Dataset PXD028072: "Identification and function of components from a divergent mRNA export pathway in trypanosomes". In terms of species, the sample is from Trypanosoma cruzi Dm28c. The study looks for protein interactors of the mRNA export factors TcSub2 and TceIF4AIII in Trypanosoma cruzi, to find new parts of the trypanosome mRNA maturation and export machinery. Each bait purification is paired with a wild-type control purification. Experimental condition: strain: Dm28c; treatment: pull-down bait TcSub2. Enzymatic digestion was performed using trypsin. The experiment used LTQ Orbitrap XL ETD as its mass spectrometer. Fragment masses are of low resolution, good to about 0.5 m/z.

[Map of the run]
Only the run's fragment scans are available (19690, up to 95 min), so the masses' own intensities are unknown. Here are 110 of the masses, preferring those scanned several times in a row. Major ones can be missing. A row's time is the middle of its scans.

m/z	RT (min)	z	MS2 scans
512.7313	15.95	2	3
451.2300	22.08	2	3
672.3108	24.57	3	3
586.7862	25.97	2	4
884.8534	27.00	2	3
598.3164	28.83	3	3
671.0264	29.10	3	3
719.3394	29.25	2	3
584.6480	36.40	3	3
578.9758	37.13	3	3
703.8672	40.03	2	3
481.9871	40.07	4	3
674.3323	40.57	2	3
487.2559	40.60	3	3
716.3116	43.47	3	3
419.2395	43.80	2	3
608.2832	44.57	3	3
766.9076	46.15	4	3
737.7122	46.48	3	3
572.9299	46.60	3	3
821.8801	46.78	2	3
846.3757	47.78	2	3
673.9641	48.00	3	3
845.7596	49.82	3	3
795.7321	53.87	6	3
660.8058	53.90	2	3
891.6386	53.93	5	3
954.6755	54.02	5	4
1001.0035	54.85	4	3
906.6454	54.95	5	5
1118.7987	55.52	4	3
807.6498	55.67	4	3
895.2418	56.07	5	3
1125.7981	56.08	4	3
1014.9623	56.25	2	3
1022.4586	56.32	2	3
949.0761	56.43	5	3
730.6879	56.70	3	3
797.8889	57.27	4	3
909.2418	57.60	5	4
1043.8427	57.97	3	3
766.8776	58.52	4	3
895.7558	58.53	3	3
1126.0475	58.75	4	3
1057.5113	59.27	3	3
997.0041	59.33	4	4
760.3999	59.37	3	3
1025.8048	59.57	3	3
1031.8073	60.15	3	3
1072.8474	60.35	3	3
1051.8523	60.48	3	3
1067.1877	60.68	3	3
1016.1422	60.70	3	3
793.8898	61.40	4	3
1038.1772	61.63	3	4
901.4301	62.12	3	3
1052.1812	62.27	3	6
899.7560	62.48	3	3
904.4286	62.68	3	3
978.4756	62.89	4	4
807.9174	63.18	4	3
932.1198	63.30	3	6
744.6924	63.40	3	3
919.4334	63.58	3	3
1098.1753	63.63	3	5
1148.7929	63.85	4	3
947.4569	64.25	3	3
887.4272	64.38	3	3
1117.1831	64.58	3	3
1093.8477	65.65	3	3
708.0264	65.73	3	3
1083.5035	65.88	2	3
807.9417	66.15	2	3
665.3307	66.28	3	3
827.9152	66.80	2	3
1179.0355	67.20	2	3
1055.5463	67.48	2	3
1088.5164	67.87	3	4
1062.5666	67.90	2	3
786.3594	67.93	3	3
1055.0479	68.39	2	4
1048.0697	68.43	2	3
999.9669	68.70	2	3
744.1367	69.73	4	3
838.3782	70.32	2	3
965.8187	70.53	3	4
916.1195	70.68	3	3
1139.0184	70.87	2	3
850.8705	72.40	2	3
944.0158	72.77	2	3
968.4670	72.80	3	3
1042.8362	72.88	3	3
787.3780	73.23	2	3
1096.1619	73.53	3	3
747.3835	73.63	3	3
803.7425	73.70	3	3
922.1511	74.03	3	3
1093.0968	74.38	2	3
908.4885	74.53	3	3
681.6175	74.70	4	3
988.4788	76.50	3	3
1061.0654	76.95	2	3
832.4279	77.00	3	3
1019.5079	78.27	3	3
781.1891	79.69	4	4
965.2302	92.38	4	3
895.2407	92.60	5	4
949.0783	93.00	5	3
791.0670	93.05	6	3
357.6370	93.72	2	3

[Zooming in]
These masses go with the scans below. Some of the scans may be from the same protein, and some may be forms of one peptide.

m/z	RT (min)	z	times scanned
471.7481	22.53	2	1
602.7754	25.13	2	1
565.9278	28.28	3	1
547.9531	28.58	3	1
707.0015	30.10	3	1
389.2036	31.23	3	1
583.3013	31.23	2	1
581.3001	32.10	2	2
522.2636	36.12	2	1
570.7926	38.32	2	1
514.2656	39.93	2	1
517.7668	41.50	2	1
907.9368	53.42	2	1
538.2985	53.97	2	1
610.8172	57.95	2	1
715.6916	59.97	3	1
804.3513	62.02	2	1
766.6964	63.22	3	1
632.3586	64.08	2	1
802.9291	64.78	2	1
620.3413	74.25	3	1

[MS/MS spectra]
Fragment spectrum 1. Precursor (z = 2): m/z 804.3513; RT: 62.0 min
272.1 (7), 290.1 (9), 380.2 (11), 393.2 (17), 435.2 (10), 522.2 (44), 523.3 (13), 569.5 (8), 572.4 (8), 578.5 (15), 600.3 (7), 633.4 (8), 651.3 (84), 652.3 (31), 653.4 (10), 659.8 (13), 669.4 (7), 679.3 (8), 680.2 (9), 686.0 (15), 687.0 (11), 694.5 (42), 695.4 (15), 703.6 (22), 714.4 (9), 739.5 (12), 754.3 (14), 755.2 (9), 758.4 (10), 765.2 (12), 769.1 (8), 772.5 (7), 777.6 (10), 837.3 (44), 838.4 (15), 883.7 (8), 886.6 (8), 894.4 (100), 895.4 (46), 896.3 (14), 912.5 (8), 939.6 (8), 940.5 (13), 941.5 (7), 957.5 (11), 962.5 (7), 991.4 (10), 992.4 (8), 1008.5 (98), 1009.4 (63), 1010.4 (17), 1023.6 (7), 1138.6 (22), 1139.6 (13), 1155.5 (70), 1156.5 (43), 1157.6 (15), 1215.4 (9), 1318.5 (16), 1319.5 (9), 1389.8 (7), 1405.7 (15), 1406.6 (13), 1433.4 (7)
Sequence: MASYFNGWEEFAR
Reliability: confident
Runners-up: none in contention
Fragment ions: {"272.1": "b_3-18", "290.1": "b_3", "393.2": "y_3", "435.2": "b_4-18", "522.2": "y_4", "523.3": "y_4 isotope", "578.5": "y_9^2", "600.3": "b_5", "633.4": "y_5-18", "651.3": "y_5", "652.3": "y_5 isotope", "659.8": "y_10^2", "694.5": "y_11-18^2", "703.6": "y_11^2", "754.3": "b_7-17", "755.2": "b_7-17 isotope", "837.3": "y_6", "838.4": "y_6 isotope", "894.4": "y_7", "895.4": "y_7 isotope", "957.5": "b_8", "991.4": "y_8-17", "1008.5": "y_8", "1009.4": "y_8 isotope", "1138.6": "y_9-17", "1139.6": "y_9-17 isotope", "1155.5": "y_9", "1156.5": "y_9 isotope", "1215.4": "b_10", "1318.5": "y_10", "1319.5": "y_10 isotope", "1405.7": "y_11", "1406.6": "y_11 isotope"}

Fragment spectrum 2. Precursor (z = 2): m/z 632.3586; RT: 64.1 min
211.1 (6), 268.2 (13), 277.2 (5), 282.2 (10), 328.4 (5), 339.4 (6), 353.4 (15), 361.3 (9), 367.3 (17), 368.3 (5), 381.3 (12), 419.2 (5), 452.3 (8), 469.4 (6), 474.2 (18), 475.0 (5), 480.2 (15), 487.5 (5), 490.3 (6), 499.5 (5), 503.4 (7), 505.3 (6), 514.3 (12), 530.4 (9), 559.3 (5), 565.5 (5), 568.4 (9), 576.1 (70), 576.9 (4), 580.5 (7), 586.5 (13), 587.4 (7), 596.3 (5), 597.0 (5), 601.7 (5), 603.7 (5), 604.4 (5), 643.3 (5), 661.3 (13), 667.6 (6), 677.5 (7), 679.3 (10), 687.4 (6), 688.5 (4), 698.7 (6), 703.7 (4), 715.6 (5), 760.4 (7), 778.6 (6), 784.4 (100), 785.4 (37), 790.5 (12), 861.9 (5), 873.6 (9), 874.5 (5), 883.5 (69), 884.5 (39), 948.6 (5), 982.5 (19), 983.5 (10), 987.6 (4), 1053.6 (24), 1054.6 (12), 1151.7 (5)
Sequence: LPAVVYFIADR
Reliability: confident
Runners-up: none in contention
Fragment ions: {"211.1": "b_2", "282.2": "b_3", "353.4": "a_4", "361.3": "y_3", "381.3": "b_4", "452.3": "a_5", "474.2": "y_4", "475.0": "y_4 isotope", "480.2": "b_5", "576.1": "y_10^2", "643.3": "b_6", "784.4": "y_6", "785.4": "y_6 isotope", "790.5": "b_7", "883.5": "y_7", "884.5": "y_7 isotope", "982.5": "y_8", "983.5": "y_8 isotope", "1053.6": "y_9", "1054.6": "y_9 isotope"}

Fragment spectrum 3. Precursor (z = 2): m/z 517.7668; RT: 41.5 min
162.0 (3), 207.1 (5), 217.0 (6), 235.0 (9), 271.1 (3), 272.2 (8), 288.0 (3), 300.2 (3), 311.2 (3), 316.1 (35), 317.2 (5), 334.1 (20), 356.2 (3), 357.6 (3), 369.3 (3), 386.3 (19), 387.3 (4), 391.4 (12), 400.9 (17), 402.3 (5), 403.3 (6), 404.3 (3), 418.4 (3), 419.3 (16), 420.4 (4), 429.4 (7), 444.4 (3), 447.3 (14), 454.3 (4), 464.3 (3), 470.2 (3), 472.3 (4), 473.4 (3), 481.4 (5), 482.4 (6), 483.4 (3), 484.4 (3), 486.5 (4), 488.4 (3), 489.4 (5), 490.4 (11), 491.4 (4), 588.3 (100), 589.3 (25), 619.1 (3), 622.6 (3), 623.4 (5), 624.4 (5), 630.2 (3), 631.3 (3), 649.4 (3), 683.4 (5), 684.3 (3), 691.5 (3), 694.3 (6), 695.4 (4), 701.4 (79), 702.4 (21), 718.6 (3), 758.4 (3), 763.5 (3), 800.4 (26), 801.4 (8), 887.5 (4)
Sequence: FSVLSDNPR
Reliability: confident
Runners-up: none in contention
Fragment ions: {"207.1": "a_2", "217.0": "b_2-18", "235.0": "b_2", "272.2": "y_2", "316.1": "b_3-18", "334.1": "b_3", "386.3": "y_3", "387.3": "y_3 isotope", "400.9": "y_7^2", "419.3": "a_4", "447.3": "b_4", "588.3": "y_5", "589.3": "y_5 isotope", "649.4": "b_6", "683.4": "y_6-18", "701.4": "y_6", "702.4": "y_6 isotope", "763.5": "b_7", "800.4": "y_7", "801.4": "y_7 isotope", "887.5": "y_8"}

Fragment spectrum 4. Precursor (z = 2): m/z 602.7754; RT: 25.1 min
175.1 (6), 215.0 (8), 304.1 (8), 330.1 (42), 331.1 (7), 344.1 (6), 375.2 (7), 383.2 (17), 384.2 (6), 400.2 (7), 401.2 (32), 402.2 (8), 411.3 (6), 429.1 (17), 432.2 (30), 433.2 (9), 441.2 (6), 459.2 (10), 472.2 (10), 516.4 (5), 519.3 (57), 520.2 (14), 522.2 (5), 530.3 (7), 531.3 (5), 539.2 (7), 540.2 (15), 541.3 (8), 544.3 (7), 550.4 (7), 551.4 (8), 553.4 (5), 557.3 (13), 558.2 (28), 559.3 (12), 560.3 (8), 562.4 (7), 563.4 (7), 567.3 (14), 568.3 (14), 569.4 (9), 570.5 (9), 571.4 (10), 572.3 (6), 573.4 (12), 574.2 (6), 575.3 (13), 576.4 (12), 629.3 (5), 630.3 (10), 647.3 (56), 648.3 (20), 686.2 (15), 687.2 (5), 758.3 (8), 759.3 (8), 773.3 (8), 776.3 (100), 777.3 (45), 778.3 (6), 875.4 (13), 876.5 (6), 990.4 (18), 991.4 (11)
Sequence: VDDVEQSGAER
Reliability: confident
Runners-up: none in contention
Fragment ions: {"175.1": "y_1", "215.0": "b_2", "304.1": "y_2", "330.1": "b_3", "375.2": "y_3", "401.2": "a_4", "411.3": "b_4-18", "429.1": "b_4", "432.2": "y_4", "433.2": "y_4 isotope", "519.3": "y_5", "520.2": "y_5 isotope", "530.3": "a_5", "540.2": "b_5-18", "558.2": "b_5", "559.3": "b_5 isotope", "629.3": "y_6-18", "630.3": "y_6-17", "647.3": "y_6", "648.3": "y_6 isotope", "686.2": "b_6", "687.2": "b_6 isotope", "758.3": "y_7-18", "759.3": "y_7-17", "773.3": "b_7", "776.3": "y_7", "777.3": "y_7 isotope", "875.4": "y_8", "876.5": "y_8 isotope", "990.4": "y_9", "991.4": "y_9 isotope"}

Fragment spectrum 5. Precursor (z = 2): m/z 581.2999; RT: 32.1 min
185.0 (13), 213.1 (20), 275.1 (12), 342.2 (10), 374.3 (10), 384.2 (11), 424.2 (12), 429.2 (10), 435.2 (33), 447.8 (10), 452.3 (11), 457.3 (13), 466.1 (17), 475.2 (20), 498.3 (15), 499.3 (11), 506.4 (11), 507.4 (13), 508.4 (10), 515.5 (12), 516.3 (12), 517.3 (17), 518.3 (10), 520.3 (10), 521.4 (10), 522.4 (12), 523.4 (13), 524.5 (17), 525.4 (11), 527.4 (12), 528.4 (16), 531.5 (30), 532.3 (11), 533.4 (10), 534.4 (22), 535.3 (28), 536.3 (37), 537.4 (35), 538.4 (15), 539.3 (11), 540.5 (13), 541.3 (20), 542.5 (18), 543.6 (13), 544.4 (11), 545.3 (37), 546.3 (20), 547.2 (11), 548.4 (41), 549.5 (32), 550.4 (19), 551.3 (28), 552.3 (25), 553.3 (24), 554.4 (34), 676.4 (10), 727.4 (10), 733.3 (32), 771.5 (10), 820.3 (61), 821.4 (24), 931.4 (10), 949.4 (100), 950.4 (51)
Sequence: LVESGQLC(+57.02)GAK
Reliability: confident
Runners-up: none in contention
Fragment ions: {"213.1": "b_2", "275.1": "y_3", "342.2": "b_3", "429.2": "b_4", "435.2": "y_4", "475.2": "y_9^2", "548.4": "y_5", "676.4": "y_6", "727.4": "b_7", "733.3": "y_7", "820.3": "y_8", "821.4": "y_8 isotope", "931.4": "y_9-18", "949.4": "y_9", "950.4": "y_9 isotope"}

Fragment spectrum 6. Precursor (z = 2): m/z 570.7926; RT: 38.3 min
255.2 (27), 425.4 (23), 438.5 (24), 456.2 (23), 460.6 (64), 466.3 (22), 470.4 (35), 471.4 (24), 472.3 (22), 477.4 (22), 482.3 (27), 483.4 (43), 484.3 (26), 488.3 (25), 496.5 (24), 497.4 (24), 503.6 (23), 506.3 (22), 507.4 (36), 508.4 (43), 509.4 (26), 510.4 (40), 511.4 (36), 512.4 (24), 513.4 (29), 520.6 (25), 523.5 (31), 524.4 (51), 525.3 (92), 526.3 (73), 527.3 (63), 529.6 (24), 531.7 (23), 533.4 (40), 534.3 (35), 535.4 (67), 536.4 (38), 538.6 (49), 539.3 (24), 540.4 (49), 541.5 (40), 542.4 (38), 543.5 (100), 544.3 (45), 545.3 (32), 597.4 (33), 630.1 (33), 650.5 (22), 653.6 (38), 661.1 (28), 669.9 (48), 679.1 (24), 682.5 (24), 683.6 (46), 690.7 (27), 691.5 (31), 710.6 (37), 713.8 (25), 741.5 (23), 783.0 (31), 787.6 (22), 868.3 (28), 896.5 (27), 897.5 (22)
Sequence: not identified

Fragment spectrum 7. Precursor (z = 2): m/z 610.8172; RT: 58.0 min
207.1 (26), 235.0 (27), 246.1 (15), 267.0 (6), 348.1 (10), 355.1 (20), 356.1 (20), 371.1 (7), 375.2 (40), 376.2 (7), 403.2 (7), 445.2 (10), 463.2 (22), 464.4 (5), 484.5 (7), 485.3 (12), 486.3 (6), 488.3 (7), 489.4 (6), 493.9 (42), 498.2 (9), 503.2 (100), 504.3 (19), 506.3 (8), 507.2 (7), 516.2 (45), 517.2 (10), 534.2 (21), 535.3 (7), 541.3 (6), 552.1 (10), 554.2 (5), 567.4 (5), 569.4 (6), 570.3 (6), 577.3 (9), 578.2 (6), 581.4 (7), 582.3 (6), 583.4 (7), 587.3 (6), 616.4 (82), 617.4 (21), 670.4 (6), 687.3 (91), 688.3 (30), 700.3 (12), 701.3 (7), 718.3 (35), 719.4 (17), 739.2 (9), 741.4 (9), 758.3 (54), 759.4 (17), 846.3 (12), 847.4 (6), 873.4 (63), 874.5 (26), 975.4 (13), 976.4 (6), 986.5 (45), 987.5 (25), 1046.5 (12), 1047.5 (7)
Sequence: SFLDAALQEAR
Reliability: confident
Runners-up: none in contention
Fragment ions: {"207.1": "a_2", "235.0": "b_2", "246.1": "y_2", "348.1": "b_3", "375.2": "y_3", "376.2": "y_3 isotope", "445.2": "b_4-18", "463.2": "b_4", "464.4": "b_4 isotope", "493.9": "y_9^2", "503.2": "y_4", "504.3": "y_4 isotope", "516.2": "b_5-18", "517.2": "b_5-18 isotope", "534.2": "b_5", "535.3": "b_5 isotope", "567.4": "y_10^2", "577.3": "a_6", "587.3": "b_6-18", "616.4": "y_5", "617.4": "y_5 isotope", "687.3": "y_6", "688.3": "y_6 isotope", "700.3": "b_7-18", "718.3": "b_7", "719.4": "b_7 isotope", "741.4": "y_7-17", "758.3": "y_7", "759.4": "y_7 isotope", "846.3": "b_8", "847.4": "b_8 isotope", "873.4": "y_8", "874.5": "y_8 isotope", "975.4": "b_9", "976.4": "b_9 isotope", "986.5": "y_9", "987.5": "y_9 isotope", "1046.5": "b_10", "1047.5": "b_10 isotope"}

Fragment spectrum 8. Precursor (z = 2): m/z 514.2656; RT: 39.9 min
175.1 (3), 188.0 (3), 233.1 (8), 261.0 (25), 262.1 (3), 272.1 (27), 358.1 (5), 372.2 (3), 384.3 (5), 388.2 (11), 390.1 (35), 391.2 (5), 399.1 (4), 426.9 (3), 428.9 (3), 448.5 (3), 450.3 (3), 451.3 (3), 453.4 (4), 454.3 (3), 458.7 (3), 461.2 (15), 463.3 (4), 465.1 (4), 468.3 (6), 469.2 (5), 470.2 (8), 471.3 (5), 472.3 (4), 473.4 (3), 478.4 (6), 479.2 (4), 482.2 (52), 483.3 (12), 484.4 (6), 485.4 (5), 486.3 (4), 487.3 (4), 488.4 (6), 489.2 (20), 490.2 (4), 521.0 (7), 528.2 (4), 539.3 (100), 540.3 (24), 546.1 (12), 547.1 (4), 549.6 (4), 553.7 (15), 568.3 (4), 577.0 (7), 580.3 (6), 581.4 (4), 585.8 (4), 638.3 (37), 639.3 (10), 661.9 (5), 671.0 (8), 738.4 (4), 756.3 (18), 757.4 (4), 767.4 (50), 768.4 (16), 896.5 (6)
Sequence: MEEVGPIPR
Reliability: confident
Runners-up: none in contention
Fragment ions: {"175.1": "y_1", "233.1": "a_2", "261.0": "b_2", "272.1": "y_2", "390.1": "b_3", "391.2": "b_3 isotope", "461.2": "a_4", "482.2": "y_4", "483.3": "y_4 isotope", "489.2": "b_4", "490.2": "b_4 isotope", "528.2": "b_5-18", "539.3": "y_5", "540.3": "y_5 isotope", "546.1": "b_5", "547.1": "b_5 isotope", "638.3": "y_6", "639.3": "y_6 isotope", "738.4": "b_7-18", "756.3": "b_7", "757.4": "b_7 isotope", "767.4": "y_7", "768.4": "y_7 isotope", "896.5": "y_8"}

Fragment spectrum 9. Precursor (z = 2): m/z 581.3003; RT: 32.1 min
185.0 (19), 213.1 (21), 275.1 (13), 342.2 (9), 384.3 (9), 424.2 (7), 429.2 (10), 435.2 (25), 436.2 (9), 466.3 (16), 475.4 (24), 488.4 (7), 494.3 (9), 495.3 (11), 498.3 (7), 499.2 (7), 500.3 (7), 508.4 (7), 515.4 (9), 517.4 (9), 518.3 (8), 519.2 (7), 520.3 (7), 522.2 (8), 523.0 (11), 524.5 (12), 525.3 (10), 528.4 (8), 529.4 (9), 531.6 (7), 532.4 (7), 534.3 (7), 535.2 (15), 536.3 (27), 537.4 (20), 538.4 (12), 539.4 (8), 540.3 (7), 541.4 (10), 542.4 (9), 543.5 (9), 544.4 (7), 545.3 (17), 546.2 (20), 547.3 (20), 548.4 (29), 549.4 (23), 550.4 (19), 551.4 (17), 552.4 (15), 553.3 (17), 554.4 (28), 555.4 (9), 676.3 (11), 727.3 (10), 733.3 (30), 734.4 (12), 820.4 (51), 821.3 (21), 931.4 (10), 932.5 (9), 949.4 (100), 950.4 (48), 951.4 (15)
Same precursor as scan 5 and at about the same time. Shared peaks include scan 5's y_3, y_4, y_5, y_6, y_7, y_8, y_9 and y_9^2.
Sequence: LVESGQLC(+57.02)GAK
Reliability: confident
Runners-up: none in contention
Fragment ions: {"185.0": "a_2", "213.1": "b_2", "275.1": "y_3", "342.2": "b_3", "429.2": "b_4", "435.2": "y_4", "436.2": "y_4 isotope", "475.4": "y_9^2", "548.4": "y_5", "676.3": "y_6", "727.3": "b_7", "733.3": "y_7", "734.4": "y_7 isotope", "820.4": "y_8", "821.3": "y_8 isotope", "931.4": "y_9-18", "949.4": "y_9", "950.4": "y_9 isotope"}

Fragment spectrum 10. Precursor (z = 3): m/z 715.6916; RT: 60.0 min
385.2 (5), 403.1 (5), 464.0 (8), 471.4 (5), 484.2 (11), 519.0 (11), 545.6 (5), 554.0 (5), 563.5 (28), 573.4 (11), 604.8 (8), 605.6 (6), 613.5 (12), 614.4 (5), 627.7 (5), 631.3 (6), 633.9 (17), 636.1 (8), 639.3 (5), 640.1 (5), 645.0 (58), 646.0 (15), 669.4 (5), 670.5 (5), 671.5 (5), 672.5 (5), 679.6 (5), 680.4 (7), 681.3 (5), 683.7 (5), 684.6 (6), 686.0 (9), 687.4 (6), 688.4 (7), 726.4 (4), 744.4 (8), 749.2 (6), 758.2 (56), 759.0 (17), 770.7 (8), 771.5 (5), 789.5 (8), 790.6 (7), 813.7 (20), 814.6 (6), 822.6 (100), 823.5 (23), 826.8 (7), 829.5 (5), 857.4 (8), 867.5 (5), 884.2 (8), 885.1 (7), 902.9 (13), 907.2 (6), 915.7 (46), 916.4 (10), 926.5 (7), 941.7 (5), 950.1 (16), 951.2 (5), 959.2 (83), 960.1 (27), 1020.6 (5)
Sequence: DLSWEIIYAQHTDSTPIR
Reliability: confident
Runners-up: none in contention
Fragment ions: {"385.2": "y_3", "484.2": "b_4-18", "519.0": "y_9-18^2", "563.5": "y_10^2", "573.4": "y_5", "631.3": "b_5", "636.1": "y_11-18^2", "645.0": "y_11^2", "688.4": "y_6", "726.4": "b_6-18", "744.4": "b_6", "758.2": "y_13^2", "789.5": "y_7", "813.7": "y_14-18^2", "822.6": "y_14^2", "857.4": "b_7", "915.7": "y_15^2", "926.5": "y_8", "950.1": "y_16-18^2", "959.2": "y_16^2", "1020.6": "b_8"}

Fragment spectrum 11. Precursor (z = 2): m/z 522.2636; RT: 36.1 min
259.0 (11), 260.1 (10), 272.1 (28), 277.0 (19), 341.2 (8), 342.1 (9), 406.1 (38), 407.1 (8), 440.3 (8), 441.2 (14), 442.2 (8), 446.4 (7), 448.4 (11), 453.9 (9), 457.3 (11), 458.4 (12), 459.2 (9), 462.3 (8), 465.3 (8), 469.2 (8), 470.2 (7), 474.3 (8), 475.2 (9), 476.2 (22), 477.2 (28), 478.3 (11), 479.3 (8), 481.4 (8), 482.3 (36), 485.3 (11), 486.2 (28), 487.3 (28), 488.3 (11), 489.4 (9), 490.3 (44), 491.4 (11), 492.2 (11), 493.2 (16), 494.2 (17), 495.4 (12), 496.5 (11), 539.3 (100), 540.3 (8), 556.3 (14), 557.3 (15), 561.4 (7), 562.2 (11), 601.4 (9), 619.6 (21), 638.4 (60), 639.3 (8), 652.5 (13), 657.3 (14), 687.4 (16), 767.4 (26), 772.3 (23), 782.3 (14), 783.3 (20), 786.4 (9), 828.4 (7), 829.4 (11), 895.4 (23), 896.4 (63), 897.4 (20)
Relative to scan 8, this peptide measures about 16.00 Da heavier. Shared peaks include that scan's y_2, y_4, y_5, y_6, y_7 and y_8. Moved by the same mass: that scan's b_2 to 277.0, b_3 to 406.1, b_5 to 562.2, b_7 to 772.3.
Sequence: M(+15.99)EEVGPIPR
Reliability: confident
Runners-up: none in contention
Fragment ions: {"259.0": "b_2-18", "272.1": "y_2", "277.0": "b_2", "406.1": "b_3", "407.1": "b_3 isotope", "465.3": "y_4-17", "482.3": "y_4", "539.3": "y_5", "540.3": "y_5 isotope", "562.2": "b_5", "638.4": "y_6", "639.3": "y_6 isotope", "767.4": "y_7", "772.3": "b_7", "896.4": "y_8", "897.4": "y_8 isotope"}

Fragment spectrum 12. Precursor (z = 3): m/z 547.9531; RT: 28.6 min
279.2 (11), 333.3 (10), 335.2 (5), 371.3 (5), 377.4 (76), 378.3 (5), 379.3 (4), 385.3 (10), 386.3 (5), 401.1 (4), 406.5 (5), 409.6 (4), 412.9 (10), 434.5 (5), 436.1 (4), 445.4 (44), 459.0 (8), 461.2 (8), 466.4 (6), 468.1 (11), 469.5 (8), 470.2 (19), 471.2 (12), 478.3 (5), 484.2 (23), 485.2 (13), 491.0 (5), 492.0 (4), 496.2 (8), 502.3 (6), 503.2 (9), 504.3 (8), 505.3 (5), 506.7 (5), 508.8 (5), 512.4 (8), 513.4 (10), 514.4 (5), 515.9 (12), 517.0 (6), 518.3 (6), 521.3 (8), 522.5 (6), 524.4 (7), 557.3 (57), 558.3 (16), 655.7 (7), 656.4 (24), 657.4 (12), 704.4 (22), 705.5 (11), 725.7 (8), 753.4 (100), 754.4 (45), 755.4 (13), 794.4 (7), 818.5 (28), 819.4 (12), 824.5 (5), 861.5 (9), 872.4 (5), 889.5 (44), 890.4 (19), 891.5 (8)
Sequence: RVEVGYNAPVSHSAR
Reliability: confident
Runners-up: none in contention
Fragment ions: {"279.2": "y_5^2", "333.3": "y_3", "377.4": "y_7^2", "385.3": "b_3", "412.9": "y_8^2", "445.4": "b_8^2", "470.2": "y_4", "484.2": "b_4", "513.4": "a_5", "557.3": "y_5", "558.3": "y_5 isotope", "656.4": "y_6", "657.4": "y_6 isotope", "704.4": "b_6", "705.5": "b_6 isotope", "753.4": "y_7", "754.4": "y_7 isotope", "818.5": "b_7", "819.4": "b_7 isotope", "824.5": "y_8", "889.5": "b_8", "890.4": "b_8 isotope"}

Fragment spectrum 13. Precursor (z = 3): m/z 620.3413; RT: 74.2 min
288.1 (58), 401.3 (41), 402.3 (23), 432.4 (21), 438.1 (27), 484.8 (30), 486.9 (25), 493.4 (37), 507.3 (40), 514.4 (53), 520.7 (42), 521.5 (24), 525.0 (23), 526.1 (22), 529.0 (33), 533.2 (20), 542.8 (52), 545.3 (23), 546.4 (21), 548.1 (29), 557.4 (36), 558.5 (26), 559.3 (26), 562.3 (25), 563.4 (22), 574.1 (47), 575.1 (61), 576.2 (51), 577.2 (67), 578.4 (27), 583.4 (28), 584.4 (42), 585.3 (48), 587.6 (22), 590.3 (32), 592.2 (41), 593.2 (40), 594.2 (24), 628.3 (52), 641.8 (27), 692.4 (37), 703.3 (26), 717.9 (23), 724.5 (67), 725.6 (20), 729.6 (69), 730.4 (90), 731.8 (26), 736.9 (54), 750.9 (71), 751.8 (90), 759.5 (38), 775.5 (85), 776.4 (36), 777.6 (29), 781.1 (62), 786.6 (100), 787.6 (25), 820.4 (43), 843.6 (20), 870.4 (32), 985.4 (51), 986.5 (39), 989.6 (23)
Sequence: LTNM(+15.99)TPPVDVFNLLLR
Reliability: confident
Runners-up: none in contention
Fragment ions: {"288.1": "y_2", "401.3": "y_3", "493.4": "b_9^2", "514.4": "y_4", "542.8": "b_10^2", "545.3": "y_9^2", "577.2": "b_5", "628.3": "y_5", "641.8": "y_11^2", "692.4": "y_12^2", "775.5": "y_6", "776.4": "y_6 isotope", "786.6": "b_14^2", "870.4": "b_8", "985.4": "b_9", "986.5": "b_9 isotope", "989.6": "y_8"}

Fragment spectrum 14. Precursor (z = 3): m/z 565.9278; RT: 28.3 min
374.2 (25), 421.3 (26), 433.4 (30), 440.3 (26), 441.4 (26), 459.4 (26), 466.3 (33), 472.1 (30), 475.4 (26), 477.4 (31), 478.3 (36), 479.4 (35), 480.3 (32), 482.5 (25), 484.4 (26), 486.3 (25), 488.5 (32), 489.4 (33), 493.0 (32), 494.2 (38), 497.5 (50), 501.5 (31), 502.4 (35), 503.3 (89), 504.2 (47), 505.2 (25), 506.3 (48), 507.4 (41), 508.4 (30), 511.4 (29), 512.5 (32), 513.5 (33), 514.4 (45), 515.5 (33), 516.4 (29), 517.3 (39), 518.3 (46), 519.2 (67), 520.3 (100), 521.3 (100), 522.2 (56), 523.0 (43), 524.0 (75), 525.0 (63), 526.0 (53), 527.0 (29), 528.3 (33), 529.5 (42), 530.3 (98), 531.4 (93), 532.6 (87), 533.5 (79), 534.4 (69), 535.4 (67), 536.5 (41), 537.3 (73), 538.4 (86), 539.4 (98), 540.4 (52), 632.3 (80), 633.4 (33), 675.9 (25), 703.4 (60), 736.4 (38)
Sequence: GHNGQLEEQAEEQAR
Reliability: confident
Runners-up: none in contention
Fragment ions: {"374.2": "y_3", "433.4": "b_8^2", "494.2": "b_5", "497.5": "b_9^2", "503.3": "y_4", "632.3": "y_5", "633.4": "y_5 isotope", "703.4": "y_6", "736.4": "b_7"}

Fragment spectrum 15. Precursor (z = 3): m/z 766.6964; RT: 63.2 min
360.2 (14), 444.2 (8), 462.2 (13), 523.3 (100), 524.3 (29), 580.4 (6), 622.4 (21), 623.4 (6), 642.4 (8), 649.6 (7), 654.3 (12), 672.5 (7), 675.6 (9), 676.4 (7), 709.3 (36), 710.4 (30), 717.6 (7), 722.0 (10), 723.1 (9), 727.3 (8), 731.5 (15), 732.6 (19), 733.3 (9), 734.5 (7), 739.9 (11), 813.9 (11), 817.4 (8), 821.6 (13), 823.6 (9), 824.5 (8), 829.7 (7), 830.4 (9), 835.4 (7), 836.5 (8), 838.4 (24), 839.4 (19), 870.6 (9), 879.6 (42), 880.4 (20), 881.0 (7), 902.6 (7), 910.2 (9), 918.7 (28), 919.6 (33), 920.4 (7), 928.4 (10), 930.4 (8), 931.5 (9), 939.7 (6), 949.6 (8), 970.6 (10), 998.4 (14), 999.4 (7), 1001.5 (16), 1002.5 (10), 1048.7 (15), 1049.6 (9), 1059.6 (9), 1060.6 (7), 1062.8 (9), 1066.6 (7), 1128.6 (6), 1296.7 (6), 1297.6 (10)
Sequence: MATSAPIYLEGYYESVYNAR
Reliability: confident
Runners-up: none in contention
Fragment ions: {"360.2": "y_3", "444.2": "b_5-18", "462.2": "b_5", "523.3": "y_4", "524.3": "y_4 isotope", "622.4": "y_5", "623.4": "y_5 isotope", "649.6": "b_12^2", "654.3": "b_7-18", "672.5": "b_7", "709.3": "y_6", "722.0": "b_13-18^2", "732.6": "y_12^2", "813.9": "y_13^2", "817.4": "b_8-18", "835.4": "b_8", "838.4": "y_7", "870.6": "y_14^2", "879.6": "b_16-18^2", "930.4": "b_9-18", "998.4": "y_17^2", "1001.5": "y_8", "1002.5": "y_8 isotope", "1048.7": "y_18^2", "1059.6": "b_10-18", "1060.6": "b_10-18 isotope", "1062.8": "b_19^2", "1297.6": "b_12"}

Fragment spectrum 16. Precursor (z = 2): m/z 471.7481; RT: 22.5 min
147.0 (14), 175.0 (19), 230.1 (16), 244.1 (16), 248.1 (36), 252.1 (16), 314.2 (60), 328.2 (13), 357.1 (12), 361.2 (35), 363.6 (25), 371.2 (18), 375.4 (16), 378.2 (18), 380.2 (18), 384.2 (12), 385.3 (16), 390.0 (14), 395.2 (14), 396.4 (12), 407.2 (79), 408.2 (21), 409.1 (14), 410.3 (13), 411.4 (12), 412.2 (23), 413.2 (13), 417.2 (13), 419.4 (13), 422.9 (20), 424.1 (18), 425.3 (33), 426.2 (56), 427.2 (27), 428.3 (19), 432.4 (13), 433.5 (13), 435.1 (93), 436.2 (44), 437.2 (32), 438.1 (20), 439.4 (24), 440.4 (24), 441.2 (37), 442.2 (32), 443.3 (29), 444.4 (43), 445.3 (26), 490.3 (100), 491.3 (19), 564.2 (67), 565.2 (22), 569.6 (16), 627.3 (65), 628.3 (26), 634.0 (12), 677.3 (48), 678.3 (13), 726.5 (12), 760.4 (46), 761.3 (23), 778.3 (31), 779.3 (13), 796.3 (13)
Sequence: ESVHEITK
Reliability: confident
Runners-up: none in contention
Fragment ions: {"147.0": "y_1", "230.1": "y_2-18", "248.1": "y_2", "314.2": "y_5^2", "361.2": "y_3", "407.2": "y_7^2", "435.1": "b_4-18", "490.3": "y_4", "491.3": "y_4 isotope", "564.2": "b_5-18", "565.2": "b_5-18 isotope", "627.3": "y_5", "628.3": "y_5 isotope", "726.5": "y_6", "796.3": "b_7"}

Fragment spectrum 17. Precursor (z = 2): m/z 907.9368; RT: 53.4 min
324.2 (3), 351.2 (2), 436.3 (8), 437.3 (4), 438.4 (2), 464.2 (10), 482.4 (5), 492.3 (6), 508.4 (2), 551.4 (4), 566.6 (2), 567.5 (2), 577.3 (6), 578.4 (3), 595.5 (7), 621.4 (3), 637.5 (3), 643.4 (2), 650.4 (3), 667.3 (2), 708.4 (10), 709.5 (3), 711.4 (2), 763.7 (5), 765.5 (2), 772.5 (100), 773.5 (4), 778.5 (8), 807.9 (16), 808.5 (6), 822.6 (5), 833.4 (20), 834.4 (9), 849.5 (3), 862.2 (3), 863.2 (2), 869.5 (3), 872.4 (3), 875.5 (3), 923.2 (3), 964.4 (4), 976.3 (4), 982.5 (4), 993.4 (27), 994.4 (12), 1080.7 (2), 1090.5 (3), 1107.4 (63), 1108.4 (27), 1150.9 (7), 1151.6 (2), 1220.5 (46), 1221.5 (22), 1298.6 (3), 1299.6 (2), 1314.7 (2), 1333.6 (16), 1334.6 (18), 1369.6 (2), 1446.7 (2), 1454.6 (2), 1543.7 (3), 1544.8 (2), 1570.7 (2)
Sequence: EAAPIIINC(+57.02)PDEMDVK
Reliability: confident
Runners-up: none in contention
Fragment ions: {"351.2": "b_4-18", "464.2": "b_5-18", "482.4": "b_5", "492.3": "y_4", "567.5": "a_6", "577.3": "b_6-18", "578.4": "b_6-18 isotope", "595.5": "b_6", "621.4": "y_5", "667.3": "y_11^2", "708.4": "b_7", "709.5": "b_7 isotope", "772.5": "y_13^2", "807.9": "y_14^2", "822.6": "b_8", "833.4": "y_7", "834.4": "y_7 isotope", "964.4": "b_9-18", "976.3": "y_8-17", "982.5": "b_9", "993.4": "y_8", "994.4": "y_8 isotope", "1090.5": "y_9-17", "1107.4": "y_9", "1108.4": "y_9 isotope", "1220.5": "y_10", "1221.5": "y_10 isotope", "1333.6": "y_11", "1446.7": "y_12", "1454.6": "b_13", "1543.7": "y_13", "1544.8": "y_13 isotope"}

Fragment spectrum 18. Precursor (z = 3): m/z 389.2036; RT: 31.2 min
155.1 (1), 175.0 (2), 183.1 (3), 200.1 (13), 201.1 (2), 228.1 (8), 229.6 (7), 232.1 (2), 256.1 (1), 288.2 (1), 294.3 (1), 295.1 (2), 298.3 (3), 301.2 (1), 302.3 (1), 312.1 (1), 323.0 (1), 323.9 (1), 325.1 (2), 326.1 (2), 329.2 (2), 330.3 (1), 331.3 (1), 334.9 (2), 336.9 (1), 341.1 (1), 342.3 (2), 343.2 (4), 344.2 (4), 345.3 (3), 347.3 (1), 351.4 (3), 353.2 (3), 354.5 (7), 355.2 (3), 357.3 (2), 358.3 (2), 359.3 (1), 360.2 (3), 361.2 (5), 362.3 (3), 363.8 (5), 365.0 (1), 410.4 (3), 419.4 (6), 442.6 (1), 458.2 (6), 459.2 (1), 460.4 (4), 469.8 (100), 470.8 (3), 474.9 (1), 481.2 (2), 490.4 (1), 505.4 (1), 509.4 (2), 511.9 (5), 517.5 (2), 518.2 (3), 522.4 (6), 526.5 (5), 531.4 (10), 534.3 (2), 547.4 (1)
Sequence: NLTELHPEGR
Reliability: confident
Runners-up: none in contention
Fragment ions: {"200.1": "a_2", "228.1": "b_2", "329.2": "b_3", "361.2": "y_3", "469.8": "y_8^2"}

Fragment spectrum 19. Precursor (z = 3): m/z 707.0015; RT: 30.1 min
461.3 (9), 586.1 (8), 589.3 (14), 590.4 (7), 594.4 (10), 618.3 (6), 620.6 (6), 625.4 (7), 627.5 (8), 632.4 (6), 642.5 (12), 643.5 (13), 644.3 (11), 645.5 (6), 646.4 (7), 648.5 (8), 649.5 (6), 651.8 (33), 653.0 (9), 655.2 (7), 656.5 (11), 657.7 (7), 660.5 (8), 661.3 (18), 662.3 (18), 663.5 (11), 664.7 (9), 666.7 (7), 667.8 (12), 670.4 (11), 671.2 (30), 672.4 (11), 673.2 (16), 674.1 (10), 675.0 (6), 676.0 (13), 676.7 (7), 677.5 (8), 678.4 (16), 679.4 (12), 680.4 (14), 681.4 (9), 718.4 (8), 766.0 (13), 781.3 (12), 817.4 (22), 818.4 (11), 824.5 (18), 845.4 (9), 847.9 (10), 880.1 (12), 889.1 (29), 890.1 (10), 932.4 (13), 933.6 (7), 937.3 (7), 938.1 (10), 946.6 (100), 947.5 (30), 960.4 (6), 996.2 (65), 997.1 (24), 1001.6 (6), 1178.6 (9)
Sequence: KVDESLERDDDVEQSGAAR
Reliability: confident
Runners-up: none in contention
Fragment ions: {"461.3": "y_5", "589.3": "y_6", "590.4": "y_6 isotope", "594.4": "b_10^2", "651.8": "b_11^2", "718.4": "y_7", "766.0": "b_13^2", "781.3": "y_14^2", "817.4": "y_8", "818.4": "y_8 isotope", "824.5": "y_15^2", "889.1": "y_16^2", "932.4": "y_9", "933.6": "y_9 isotope", "946.6": "y_17^2", "996.2": "y_18^2"}

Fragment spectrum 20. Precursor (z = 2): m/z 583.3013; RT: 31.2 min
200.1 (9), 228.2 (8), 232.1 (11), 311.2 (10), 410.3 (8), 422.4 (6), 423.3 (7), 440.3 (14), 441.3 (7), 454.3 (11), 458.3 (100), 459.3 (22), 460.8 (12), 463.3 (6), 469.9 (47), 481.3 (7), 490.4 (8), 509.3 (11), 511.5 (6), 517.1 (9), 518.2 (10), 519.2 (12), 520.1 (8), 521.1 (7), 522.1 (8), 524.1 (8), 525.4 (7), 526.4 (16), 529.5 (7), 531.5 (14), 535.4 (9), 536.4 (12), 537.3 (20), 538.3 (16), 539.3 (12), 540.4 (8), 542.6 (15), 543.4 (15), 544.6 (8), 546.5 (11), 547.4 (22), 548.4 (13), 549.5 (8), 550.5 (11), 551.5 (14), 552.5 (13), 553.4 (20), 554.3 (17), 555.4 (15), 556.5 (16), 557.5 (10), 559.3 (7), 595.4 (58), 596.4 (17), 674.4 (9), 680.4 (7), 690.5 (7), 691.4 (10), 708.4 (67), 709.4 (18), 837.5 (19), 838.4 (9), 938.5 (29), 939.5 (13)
Sequence: NLTELHPEGR
Reliability: confident
Runners-up: none in contention
Fragment ions: {"200.1": "a_2", "228.2": "b_2", "232.1": "y_2", "311.2": "b_3-18", "410.3": "y_7-18^2", "440.3": "b_4-18 or y_4-18", "458.3": "y_4 or b_4", "469.9": "y_8^2", "526.4": "y_9^2", "553.4": "b_5-18", "595.4": "y_5", "596.4": "y_5 isotope", "680.4": "a_6", "691.4": "b_6-17 or y_6-17", "708.4": "y_6", "709.4": "y_6 isotope", "837.5": "y_7", "838.4": "y_7 isotope", "938.5": "y_8", "939.5": "y_8 isotope"}

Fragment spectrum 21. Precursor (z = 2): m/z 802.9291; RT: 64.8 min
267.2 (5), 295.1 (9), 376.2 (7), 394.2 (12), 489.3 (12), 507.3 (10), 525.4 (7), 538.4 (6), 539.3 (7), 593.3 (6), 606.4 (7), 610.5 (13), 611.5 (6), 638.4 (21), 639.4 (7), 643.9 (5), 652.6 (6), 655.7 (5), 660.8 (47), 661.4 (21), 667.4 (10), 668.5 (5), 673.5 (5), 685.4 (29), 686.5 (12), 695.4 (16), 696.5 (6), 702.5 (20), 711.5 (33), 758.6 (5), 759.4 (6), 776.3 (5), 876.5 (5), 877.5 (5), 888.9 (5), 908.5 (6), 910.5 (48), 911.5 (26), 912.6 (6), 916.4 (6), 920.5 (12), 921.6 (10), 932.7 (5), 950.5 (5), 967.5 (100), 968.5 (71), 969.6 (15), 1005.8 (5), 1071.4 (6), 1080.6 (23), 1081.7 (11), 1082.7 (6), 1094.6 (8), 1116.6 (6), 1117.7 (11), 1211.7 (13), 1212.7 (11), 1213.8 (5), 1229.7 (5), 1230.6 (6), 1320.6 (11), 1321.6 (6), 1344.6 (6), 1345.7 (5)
Sequence: FFVMLGPQPVLDNK
Reliability: confident
Runners-up: none in contention
Fragment ions: {"267.2": "a_2", "295.1": "b_2", "394.2": "b_3", "489.3": "y_4", "507.3": "b_4-18", "525.4": "b_4", "606.4": "y_11^2", "610.5": "a_5", "638.4": "b_5", "639.4": "b_5 isotope", "667.4": "a_6 or y_6-18", "685.4": "y_6", "686.5": "y_6 isotope", "695.4": "b_6", "696.5": "b_6 isotope", "910.5": "y_8", "911.5": "y_8 isotope", "920.5": "b_8", "950.5": "y_9-17", "967.5": "y_9", "968.5": "y_9 isotope", "1080.6": "y_10", "1081.7": "y_10 isotope", "1116.6": "b_10", "1211.7": "y_11", "1229.7": "b_11", "1344.6": "b_12", "1345.7": "b_12 isotope"}

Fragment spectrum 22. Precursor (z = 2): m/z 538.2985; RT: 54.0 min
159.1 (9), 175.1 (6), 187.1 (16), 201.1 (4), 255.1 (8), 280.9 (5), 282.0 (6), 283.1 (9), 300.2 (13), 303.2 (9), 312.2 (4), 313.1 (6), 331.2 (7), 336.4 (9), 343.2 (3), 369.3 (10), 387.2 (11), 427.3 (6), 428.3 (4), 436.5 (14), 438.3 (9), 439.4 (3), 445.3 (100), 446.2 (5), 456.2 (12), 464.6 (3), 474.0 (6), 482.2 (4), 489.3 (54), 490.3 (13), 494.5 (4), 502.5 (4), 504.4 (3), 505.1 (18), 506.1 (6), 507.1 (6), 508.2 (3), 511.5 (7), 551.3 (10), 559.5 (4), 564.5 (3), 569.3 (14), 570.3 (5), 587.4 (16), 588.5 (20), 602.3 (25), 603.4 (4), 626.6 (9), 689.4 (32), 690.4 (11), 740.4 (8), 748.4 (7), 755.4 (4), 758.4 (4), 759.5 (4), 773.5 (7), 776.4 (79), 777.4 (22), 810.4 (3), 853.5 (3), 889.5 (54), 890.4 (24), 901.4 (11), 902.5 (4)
Sequence: SVISSLWQR
Reliability: confident
Runners-up: none in contention
Fragment ions: {"175.1": "y_1", "187.1": "b_2", "300.2": "b_3", "303.2": "y_2", "336.4": "y_5-18^2", "369.3": "b_4-18", "387.2": "b_4", "445.3": "y_7^2", "456.2": "b_5-18", "489.3": "y_3", "490.3": "y_3 isotope", "569.3": "b_6-18", "570.3": "b_6-18 isotope", "587.4": "b_6", "602.3": "y_4", "603.4": "y_4 isotope", "689.4": "y_5", "690.4": "y_5 isotope", "755.4": "b_7-18", "758.4": "y_6-18", "773.5": "b_7", "776.4": "y_6", "777.4": "y_6 isotope", "889.5": "y_7", "890.4": "y_7 isotope", "901.4": "b_8", "902.5": "b_8 isotope"}

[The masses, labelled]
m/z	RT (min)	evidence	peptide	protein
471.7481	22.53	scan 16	ESVHEITK	Putative retrotransposon hot spot (RHS) protein (A0A2V2VEA7)
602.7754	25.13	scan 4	VDDVEQSGAER	Putative retrotransposon hot spot (RHS) protein (A0A2V2VEA7)
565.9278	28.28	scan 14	GHNGQLEEQAEEQAR	Putative retrotransposon hot spot (RHS) protein (A0A2V2VEA7)
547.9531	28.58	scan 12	RVEVGYNAPVSHSAR	Putative retrotransposon hot spot (RHS) protein (A0A2V2VEA7)
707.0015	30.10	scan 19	KVDESLERDDDVEQSGAAR	a variant or close relative of Putative retrotransposon hot spot (RHS) protein (A0A2V2VEA7)
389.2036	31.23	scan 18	NLTELHPEGR	a variant or close relative of Putative retrotransposon hot spot (RHS) protein (A0A2V2VEA7)
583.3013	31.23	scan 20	NLTELHPEGR	a variant or close relative of Putative retrotransposon hot spot (RHS) protein (A0A2V2VEA7)
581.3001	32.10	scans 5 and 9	LVESGQLC(+57.02)GAK	Peptidyl-prolyl cis-trans isomerase (A0A2V2VSJ8)
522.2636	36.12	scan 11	M(+15.99)EEVGPIPR	a variant or close relative of Putative retrotransposon hot spot (RHS) protein (A0A2V2VEA7)
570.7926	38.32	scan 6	unknown	-
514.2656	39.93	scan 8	MEEVGPIPR	a variant or close relative of Putative retrotransposon hot spot (RHS) protein (A0A2V2VEA7)
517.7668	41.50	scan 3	FSVLSDNPR	a variant or close relative of Putative retrotransposon hot spot (RHS) protein (A0A2V2VEA7)
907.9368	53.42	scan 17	EAAPIIINC(+57.02)PDEMDVK	Putative retrotransposon hot spot (RHS) protein (A0A2V2VEA7)
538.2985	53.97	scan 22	SVISSLWQR	Putative retrotransposon hot spot (RHS) protein (A0A2V2VEA7)
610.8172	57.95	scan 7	SFLDAALQEAR	Putative retrotransposon hot spot (RHS) protein (A0A2V2VEA7)
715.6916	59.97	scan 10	DLSWEIIYAQHTDSTPIR	a variant or close relative of Putative retrotransposon hot spot (RHS) protein (A0A2V2VEA7)
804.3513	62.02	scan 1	MASYFNGWEEFAR	a variant or close relative of Putative retrotransposon hot spot (RHS) protein (A0A2V2VEA7)
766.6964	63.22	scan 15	MATSAPIYLEGYYESVYNAR	Putative retrotransposon hot spot (RHS) protein (A0A2V2VEA7)
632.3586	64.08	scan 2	LPAVVYFIADR	a variant or close relative of Putative retrotransposon hot spot (RHS) protein (A0A2V2VEA7)
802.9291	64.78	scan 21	FFVMLGPQPVLDNK	Peptidyl-prolyl cis-trans isomerase (A0A2V2VSJ8)
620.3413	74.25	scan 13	LTNM(+15.99)TPPVDVFNLLLR	Putative retrotransposon hot spot (RHS) protein (A0A2V2VEA7)

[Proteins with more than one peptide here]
- Scans 1, 2, 3, 4, 7, 8, 10, 11, 12, 13, 14, 15, 16, 17, 18, 19, 20 and 22: 16 peptides of Putative retrotransposon hot spot (RHS) protein (C4B63_24g365, A0A2V2VEA7) or of its close relatives.
- Scans 5, 9 and 21: 2 peptides of Peptidyl-prolyl cis-trans isomerase (C3747_233g9, A0A2V2VSJ8). These scans cover residues 41-51 and 106-119 of its 198 residues.